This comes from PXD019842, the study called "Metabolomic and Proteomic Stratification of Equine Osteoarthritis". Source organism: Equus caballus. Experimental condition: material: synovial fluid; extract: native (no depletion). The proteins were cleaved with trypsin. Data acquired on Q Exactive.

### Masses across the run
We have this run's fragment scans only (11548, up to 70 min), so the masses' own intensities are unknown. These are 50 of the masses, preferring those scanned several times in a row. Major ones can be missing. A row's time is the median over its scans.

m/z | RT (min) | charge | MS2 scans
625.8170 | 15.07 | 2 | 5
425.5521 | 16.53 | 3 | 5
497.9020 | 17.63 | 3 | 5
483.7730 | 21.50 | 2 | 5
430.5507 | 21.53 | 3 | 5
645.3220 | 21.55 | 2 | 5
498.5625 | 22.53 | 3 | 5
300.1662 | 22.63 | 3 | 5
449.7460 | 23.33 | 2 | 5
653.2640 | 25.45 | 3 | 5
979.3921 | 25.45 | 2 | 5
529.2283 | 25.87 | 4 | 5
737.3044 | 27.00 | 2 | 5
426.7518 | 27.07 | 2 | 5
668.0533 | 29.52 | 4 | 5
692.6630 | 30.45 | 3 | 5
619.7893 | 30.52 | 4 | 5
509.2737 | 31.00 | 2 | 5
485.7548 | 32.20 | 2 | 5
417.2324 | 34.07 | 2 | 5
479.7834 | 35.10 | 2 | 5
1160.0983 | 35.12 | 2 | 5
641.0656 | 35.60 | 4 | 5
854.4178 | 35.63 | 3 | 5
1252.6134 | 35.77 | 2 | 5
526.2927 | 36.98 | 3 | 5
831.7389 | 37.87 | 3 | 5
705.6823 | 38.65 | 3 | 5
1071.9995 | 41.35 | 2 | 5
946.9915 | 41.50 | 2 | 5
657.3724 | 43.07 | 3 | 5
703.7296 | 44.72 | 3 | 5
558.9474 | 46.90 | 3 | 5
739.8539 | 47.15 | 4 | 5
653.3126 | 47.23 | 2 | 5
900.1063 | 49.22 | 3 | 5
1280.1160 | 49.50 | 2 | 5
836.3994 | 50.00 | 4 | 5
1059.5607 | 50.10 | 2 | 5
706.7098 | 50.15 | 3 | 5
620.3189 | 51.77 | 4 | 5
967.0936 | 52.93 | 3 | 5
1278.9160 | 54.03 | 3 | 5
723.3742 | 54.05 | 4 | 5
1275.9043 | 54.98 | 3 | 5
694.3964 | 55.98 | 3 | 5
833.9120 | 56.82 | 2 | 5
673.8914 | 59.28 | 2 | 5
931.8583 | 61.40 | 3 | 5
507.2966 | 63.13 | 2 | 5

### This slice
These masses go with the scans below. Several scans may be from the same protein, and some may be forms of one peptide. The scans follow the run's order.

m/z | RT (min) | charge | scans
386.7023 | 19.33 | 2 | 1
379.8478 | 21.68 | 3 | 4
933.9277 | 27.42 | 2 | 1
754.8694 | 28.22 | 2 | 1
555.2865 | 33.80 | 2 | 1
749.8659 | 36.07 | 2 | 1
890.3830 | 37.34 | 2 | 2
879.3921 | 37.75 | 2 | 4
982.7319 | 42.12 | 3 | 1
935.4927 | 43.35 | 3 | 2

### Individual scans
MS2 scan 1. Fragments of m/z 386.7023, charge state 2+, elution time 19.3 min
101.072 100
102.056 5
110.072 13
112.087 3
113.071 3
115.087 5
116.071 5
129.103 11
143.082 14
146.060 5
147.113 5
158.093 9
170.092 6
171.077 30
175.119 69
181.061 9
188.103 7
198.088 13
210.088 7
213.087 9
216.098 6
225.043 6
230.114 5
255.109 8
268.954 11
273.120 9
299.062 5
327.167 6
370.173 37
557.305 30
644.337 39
Leading candidate: QSPGVER
Probability correct: 0.85
Alternative assignments: ASGPGEVR [0.05]
More than one sequence is compatible with the scan.
Source protein: Desmin (DES, A0A3Q2H6B4)
Ions assigned under the best match: 101.07 (a1), 175.12 (y1), 644.34 (y6), 370.17 (b4), 557.31 (y5), 198.09 (b2-18), 158.09 (y1-17), 188.10 (a2), 216.10 (b2), 102.06 (immonium E), 112.09 (immonium R-17)

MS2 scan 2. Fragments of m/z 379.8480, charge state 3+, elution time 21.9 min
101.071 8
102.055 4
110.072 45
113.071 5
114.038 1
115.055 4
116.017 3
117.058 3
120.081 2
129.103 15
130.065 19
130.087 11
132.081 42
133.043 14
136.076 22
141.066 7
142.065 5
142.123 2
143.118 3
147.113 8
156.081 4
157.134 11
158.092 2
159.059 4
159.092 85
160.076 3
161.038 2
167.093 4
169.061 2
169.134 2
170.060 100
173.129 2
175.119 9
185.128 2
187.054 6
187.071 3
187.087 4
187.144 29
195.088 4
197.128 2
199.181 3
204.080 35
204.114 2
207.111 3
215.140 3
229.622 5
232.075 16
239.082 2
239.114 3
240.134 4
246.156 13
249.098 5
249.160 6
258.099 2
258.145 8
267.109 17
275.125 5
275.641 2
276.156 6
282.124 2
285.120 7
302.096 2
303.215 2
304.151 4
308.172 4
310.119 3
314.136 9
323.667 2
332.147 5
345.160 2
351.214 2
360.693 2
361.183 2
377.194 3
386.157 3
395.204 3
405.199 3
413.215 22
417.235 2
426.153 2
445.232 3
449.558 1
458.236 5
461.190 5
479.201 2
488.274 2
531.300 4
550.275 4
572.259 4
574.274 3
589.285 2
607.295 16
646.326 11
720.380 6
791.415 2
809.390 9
Leading candidate: WC[Carbamidomethyl]AIGHHEK
Probability correct: 0.99
Source protein: Serotransferrin (TF, P27425)
Ions assigned: 159.09 (immonium W), 110.07 (immonium H), 413.22 (y3), 607.30 (y5), 129.10 (y1-18), 133.04 (immonium C(cam)), 130.09 (y1-17), 258.15 (y2-18), 147.11 (y1), 276.16 (y2), 720.38 (y6), 332.15 (internal-GHH), 461.19 (internal-GHHE), 550.28 (y4), 304.15 (y5^2), 102.06 (immonium E), 308.17 (internal-IGH), 395.20 (y3-18), 207.11 (y3^2), 445.23 (internal-IGHH), 589.29 (y5-18), 345.16 (internal-C[Carbamidomethyl]AI), 791.42 (y7), 360.69 (y6^2), 275.64 (y4^2)

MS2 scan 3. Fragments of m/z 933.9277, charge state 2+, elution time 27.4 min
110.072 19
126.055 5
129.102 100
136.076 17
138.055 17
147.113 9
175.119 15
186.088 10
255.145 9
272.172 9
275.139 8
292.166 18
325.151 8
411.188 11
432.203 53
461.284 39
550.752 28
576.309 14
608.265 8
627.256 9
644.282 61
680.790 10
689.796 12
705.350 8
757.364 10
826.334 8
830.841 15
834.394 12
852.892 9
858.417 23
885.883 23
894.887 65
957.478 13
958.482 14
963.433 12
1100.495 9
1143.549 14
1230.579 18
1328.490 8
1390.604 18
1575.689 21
Leading candidate: YKGQC[Carbamidomethyl]SGEVTLPDC[Carbamidomethyl]PR
Probability correct: 0.99
Source protein: Afamin (AFM, F7B3I5)
Ions assigned: 644.28 (y5), 432.20 (y3), 858.42 (y7), 1575.69 (y14), 292.17 (b2), 1390.60 (y12), 1230.58 (y11), 136.08 (immonium Y), 175.12 (y1), 1143.55 (y10), 958.48 (y8 M+1), 957.48 (y8), 757.36 (y6), 272.17 (y2), 627.26 (y5-17), 255.15 (y2-17), 275.14 (b2-17)

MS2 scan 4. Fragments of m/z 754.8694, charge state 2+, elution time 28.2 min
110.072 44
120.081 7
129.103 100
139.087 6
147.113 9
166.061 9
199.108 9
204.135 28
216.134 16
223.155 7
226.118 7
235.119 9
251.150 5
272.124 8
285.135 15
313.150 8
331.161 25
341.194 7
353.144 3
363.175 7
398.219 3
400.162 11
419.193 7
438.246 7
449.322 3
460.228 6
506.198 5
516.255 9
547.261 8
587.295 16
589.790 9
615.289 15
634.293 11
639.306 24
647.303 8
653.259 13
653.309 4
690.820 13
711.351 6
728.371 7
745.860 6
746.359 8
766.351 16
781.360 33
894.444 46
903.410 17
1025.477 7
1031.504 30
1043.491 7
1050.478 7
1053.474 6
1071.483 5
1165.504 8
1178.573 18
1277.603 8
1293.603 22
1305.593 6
Leading candidate: not identified

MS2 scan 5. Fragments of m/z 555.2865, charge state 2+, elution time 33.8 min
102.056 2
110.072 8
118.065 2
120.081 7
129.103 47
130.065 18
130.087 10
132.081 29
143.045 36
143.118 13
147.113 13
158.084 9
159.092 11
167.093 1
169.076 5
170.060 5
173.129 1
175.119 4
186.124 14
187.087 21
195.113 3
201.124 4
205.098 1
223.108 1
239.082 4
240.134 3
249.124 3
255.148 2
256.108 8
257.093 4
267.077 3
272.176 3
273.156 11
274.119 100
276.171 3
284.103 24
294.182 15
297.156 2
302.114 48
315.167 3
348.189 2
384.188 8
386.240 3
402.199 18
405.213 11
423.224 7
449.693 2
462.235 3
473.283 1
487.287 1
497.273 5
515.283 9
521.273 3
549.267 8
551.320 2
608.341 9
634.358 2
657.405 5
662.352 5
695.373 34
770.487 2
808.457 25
Leading candidate: DWLSGKEFK
Probability correct: 0.99
Source protein: Immunoglobulin heavy constant mu (IGHM, A0A5F5PLA4)
Ions assigned: 274.12 (a2), 302.11 (b2), 129.10 (y1-18), 695.37 (y6), 808.46 (y7), 284.10 (b2-18), 402.20 (internal-SGKE), 294.18 (y2), 186.12 (internal-GK), 147.11 (y1), 159.09 (immonium W), 273.16 (internal-SGK), 405.21 (y3-18), 130.09 (y1-17), 608.34 (y5), 120.08 (immonium F), 423.22 (y3), 201.12 (internal-LS), 386.24 (internal-LSGK), 276.17 (y2-18), 315.17 (internal-GKE), 462.24 (internal-GKEF), 297.16 (internal-GKE-18), 551.32 (y4), 348.19 (y6^2), 102.06 (immonium E), 173.13 (internal-LS-28)

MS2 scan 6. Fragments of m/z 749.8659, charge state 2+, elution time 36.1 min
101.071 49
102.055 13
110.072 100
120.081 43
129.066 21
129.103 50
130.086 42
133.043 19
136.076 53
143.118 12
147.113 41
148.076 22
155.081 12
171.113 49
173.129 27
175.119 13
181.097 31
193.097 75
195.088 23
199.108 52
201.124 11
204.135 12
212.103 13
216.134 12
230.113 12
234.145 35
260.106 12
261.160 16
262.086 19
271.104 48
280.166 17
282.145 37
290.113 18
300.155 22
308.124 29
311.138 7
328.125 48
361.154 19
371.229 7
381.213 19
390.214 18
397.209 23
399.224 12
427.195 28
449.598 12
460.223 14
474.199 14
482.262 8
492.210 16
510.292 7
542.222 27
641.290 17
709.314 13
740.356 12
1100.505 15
Leading candidate: TPTVTC[Carbamidomethyl]VVVDVGHD
Probability correct: 0.99
Source protein: Immunoglobulin heavy constant mu (IGHM, A0A5F5PLA4)
Ions assigned: 110.07 (immonium H), 199.11 (b2), 171.11 (a2), 328.13 (y3), 271.10 (y2), 282.15 (b3-18), 181.10 (b2-18), 427.20 (y4), 542.22 (y5), 300.16 (b3), 361.15 (internal-VTC[Carbamidomethyl]), 133.04 (immonium C(cam)), 381.21 (b4-18), 641.29 (y6), 1100.51 (y10), 460.22 (internal-VTC[Carbamidomethyl]V), 740.36 (y7), 399.22 (b4), 482.26 (b5-18), 371.23 (a4)

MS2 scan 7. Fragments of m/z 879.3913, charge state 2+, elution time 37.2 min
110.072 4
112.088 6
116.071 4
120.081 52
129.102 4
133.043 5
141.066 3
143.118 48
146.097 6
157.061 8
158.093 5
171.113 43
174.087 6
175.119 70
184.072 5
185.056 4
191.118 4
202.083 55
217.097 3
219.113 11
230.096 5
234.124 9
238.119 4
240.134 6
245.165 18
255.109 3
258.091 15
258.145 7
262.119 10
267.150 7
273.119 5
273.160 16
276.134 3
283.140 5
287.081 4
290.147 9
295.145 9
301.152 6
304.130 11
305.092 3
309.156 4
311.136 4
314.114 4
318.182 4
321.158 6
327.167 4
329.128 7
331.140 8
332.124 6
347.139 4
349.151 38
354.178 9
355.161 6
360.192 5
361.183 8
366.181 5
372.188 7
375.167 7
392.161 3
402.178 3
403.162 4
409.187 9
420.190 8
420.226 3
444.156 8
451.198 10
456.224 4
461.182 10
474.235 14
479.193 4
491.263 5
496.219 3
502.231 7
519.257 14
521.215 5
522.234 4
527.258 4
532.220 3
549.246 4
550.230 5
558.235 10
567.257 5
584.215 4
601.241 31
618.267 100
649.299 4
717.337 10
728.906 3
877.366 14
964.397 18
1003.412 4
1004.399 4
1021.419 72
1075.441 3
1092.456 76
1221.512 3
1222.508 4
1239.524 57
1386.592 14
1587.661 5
Leading candidate: AVSNFFAGSC[Carbamidomethyl]VPC[Carbamidomethyl]ADR
Probability correct: 0.99
Source protein: Serotransferrin (TF, P27425)
Ions assigned: 618.27 (y5), 1092.46 (y10), 1021.42 (y9), 175.12 (y1), 1239.52 (y11), 202.08 (internal-SN), 120.08 (immonium F), 143.12 (a2), 171.11 (b2), 349.15 (internal-SNF), 601.24 (y5-17), 964.40 (y8), 258.09 (internal-PC[Carbamidomethyl]), 1386.59 (y12), 877.37 (y7), 519.26 (b5), 219.11 (internal-FA), 262.12 (internal-NF), 717.34 (y6), 295.15 (internal-FF), 234.12 (internal-NF-28), 354.18 (b4-18), 409.19 (internal-NFF), 290.15 (y2), 444.16 (internal-PC[Carbamidomethyl]AD), 361.18 (y3), 331.14 (internal-SNF-18), 258.15 (b3), 267.15 (internal-FF-28), 502.23 (b5-17), 372.19 (b4), 329.13 (internal-PC[Carbamidomethyl]A), 240.13 (b3-18), 174.09 (internal-SN-28), 301.15 (internal-VSN), 112.09 (immonium R-17), 355.16 (b4-17), 283.14 (internal-VSN-18), 158.09 (y1-17), 1587.66 (y14), 133.04 (immonium C(cam)), 366.18 (internal-FFA), 273.12 (y2-17), 521.22 (y4), 230.10 (internal-PC[Carbamidomethyl]-28), 491.26 (a5), 184.07 (internal-SN-18), 1222.51 (y11-17), 1003.41 (y9-18), 649.30 (b6-17), 287.08 (internal-GSC[Carbamidomethyl]-18), 1004.40 (y9-17), 191.12 (internal-FA-28), 347.14 (internal-SC[Carbamidomethyl]V), 496.22 (internal-SNFF), 276.13 (internal-FAG), 305.09 (internal-GSC[Carbamidomethyl]), 1221.51 (y11-18)

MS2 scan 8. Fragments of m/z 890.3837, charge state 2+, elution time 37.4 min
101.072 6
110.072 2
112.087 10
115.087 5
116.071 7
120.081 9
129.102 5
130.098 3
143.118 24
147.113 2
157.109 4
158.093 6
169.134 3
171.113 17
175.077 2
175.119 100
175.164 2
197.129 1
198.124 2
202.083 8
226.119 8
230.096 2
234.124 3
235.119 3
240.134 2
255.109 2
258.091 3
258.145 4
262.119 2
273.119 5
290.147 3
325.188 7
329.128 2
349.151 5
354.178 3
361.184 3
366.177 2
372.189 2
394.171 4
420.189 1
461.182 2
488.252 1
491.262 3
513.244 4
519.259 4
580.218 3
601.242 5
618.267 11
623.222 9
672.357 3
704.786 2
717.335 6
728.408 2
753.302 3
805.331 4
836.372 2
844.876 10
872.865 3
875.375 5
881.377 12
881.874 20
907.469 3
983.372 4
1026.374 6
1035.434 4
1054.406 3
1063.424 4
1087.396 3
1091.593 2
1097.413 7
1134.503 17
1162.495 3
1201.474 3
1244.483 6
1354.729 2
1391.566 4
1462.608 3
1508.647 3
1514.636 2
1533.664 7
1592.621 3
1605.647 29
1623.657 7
Leading candidate: none found

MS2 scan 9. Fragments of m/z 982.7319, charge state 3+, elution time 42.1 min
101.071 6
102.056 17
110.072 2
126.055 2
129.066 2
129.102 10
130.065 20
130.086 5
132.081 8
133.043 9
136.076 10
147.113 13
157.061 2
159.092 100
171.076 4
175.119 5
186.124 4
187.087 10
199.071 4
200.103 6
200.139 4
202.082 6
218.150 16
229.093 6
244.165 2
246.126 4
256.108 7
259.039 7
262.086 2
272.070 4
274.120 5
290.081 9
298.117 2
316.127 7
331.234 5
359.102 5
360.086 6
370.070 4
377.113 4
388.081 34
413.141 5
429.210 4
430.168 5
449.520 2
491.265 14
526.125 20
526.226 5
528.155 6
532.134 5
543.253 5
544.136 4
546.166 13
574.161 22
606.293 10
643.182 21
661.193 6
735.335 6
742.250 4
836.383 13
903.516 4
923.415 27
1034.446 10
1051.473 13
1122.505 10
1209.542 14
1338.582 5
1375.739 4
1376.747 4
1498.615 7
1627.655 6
Leading candidate: C[Carbamidomethyl]DEWSVNSGGNIEC[Carbamidomethyl]ESAQSTEDC[Carbamidomethyl]IAK
Probability correct: 0.98
Source protein: Serotransferrin (TF, P27425)
Ions assigned: 159.09 (immonium W), 923.42 (y8), 102.06 (immonium E), 218.15 (y2), 1209.54 (y11), 491.27 (y4), 147.11 (y1), 1051.47 (y9), 836.38 (y7), 129.10 (y1-18), 1122.51 (y10), 1034.45 (y9-17), 606.29 (y5), 133.04 (a1), 290.08 (internal-EC[Carbamidomethyl]), 316.13 (internal-EW), 256.11 (internal-WS-18), 1498.62 (y13), 735.34 (y6), 202.08 (internal-NS), 101.07 (immonium Q), 200.10 (internal-AQ), 229.09 (internal-GGN), 1627.66 (y14), 331.23 (y3), 130.09 (y1-17), 274.12 (internal-WS), 1338.58 (y12), 246.13 (internal-WS-28), 200.14 (y2-18), 377.11 (a3), 272.07 (internal-EC[Carbamidomethyl]-18), 262.09 (internal-EC[Carbamidomethyl]-28), 298.12 (internal-EW-18)

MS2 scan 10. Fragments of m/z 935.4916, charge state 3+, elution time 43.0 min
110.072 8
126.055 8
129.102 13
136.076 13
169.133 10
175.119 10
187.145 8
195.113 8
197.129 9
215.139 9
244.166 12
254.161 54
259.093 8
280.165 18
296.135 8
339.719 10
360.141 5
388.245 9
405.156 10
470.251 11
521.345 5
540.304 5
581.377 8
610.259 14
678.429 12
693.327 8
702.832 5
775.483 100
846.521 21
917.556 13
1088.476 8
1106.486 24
Leading candidate: TH[Carbamidomethyl]AAGDPSGPSAPVTIEELAAPPPPVLR
Probability correct: 0.25
Alternative assignments: [Carbamidomethyl]-THAAGDPSGPSAPVTIEELAAPPPPVLR [0.15]
The peaks do not settle the modification site.
Source protein: Alpha-1-B glycoprotein (A1BG, F6VJR6), if the peptide is right
Ions assigned under the best match: 775.48 (y7), 1106.49 (b12), 846.52 (y8), 610.26 (b6), 917.56 (y9), 678.43 (y6), 175.12 (y1), 339.72 (y6^2), 169.13 (internal-PV-28), 388.25 (y7^2), 197.13 (internal-PV), 215.14 (internal-TI), 296.14 (b2), 1088.48 (b12-18), 693.33 (b15-18^2), 195.11 (internal-PP), 110.07 (immonium H), 259.09 (internal-EE), 187.15 (internal-TI-28), 581.38 (y5), 540.30 (internal-PVTIE)

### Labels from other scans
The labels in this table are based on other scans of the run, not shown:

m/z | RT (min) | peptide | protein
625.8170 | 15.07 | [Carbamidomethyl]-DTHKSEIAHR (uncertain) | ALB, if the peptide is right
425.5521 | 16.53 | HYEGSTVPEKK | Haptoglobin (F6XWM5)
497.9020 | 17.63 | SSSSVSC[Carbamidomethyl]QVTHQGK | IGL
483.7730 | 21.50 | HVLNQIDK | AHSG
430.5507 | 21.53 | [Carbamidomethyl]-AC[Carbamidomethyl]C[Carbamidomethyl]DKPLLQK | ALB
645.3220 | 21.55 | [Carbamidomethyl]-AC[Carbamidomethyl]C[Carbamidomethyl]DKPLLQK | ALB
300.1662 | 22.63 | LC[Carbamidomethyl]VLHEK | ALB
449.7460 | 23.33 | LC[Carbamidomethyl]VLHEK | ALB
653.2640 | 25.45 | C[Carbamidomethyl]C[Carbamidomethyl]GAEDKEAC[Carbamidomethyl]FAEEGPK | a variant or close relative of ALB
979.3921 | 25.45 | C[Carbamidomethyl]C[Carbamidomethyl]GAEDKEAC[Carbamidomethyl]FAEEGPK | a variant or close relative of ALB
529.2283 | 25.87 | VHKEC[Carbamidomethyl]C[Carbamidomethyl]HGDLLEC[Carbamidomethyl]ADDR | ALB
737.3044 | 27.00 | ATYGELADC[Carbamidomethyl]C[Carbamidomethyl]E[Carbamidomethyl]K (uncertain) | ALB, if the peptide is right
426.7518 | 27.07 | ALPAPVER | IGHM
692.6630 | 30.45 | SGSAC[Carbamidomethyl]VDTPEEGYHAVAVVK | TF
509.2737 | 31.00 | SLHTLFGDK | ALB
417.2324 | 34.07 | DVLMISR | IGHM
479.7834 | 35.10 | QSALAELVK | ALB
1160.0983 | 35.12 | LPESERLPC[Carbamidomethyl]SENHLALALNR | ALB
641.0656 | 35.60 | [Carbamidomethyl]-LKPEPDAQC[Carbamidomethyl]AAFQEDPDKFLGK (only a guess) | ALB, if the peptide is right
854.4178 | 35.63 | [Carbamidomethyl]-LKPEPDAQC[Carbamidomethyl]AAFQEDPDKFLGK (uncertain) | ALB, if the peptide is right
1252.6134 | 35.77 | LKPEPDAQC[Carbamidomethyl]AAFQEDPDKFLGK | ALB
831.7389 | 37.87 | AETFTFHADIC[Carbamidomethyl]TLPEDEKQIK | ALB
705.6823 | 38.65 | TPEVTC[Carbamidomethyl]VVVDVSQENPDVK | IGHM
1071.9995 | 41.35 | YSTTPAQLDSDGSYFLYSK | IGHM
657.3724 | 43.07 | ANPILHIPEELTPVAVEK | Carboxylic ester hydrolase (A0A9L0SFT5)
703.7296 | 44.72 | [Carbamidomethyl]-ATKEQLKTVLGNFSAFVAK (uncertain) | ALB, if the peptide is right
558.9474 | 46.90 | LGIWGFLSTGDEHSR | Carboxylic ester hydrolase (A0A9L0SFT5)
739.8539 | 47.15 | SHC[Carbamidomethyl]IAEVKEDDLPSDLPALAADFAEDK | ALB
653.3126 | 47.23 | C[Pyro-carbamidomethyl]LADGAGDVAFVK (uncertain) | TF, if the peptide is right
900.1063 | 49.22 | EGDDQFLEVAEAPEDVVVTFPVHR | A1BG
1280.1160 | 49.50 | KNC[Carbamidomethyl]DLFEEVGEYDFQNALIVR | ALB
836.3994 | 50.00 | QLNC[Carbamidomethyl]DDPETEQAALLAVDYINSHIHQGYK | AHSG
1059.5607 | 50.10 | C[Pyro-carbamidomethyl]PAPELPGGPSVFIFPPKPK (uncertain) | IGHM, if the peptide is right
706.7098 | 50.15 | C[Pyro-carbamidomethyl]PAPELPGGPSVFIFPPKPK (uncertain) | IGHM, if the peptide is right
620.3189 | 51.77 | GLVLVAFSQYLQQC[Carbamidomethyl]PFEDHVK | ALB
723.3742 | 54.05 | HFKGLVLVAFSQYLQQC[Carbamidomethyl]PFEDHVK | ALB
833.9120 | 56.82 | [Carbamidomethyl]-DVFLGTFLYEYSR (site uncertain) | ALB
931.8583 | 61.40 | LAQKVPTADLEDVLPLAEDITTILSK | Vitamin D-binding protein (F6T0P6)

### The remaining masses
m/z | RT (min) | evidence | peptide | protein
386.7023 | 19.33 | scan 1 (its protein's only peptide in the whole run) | QSPGVER | DES (rests on one peptide)
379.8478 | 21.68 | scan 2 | WC[Carbamidomethyl]AIGHHEK | TF
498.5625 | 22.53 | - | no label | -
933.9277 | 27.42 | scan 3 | YKGQC[Carbamidomethyl]SGEVTLPDC[Carbamidomethyl]PR | AFM
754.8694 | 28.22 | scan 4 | no label | -
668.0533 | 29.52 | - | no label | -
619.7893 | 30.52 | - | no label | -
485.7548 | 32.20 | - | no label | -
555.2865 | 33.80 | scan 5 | DWLSGKEFK | IGHM
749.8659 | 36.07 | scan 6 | TPTVTC[Carbamidomethyl]VVVDVGHD | IGHM
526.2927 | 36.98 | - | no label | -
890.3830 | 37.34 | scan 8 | no label | -
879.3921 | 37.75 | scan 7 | AVSNFFAGSC[Carbamidomethyl]VPC[Carbamidomethyl]ADR | TF
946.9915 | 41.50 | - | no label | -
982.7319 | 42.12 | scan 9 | C[Carbamidomethyl]DEWSVNSGGNIEC[Carbamidomethyl]ESAQSTEDC[Carbamidomethyl]IAK | TF
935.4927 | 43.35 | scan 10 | TH[Carbamidomethyl]AAGDPSGPSAPVTIEELAAPPPPVLR (only a guess) | A1BG, if the peptide is right
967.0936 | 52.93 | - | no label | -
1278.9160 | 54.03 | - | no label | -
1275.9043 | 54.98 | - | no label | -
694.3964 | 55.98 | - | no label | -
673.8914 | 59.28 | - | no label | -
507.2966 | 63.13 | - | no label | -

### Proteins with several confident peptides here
- Scans 2, 7 and 9: 3 peptides of Serotransferrin (TF, P27425). These scans cover residues 165-180, 365-373 and 376-401 of its 706 residues.
- Scans 5 and 6: 2 peptides of Immunoglobulin heavy constant mu (IGHM, A0A5F5PLA4). These scans cover residues 263-276 and 319-327 of its 525 residues.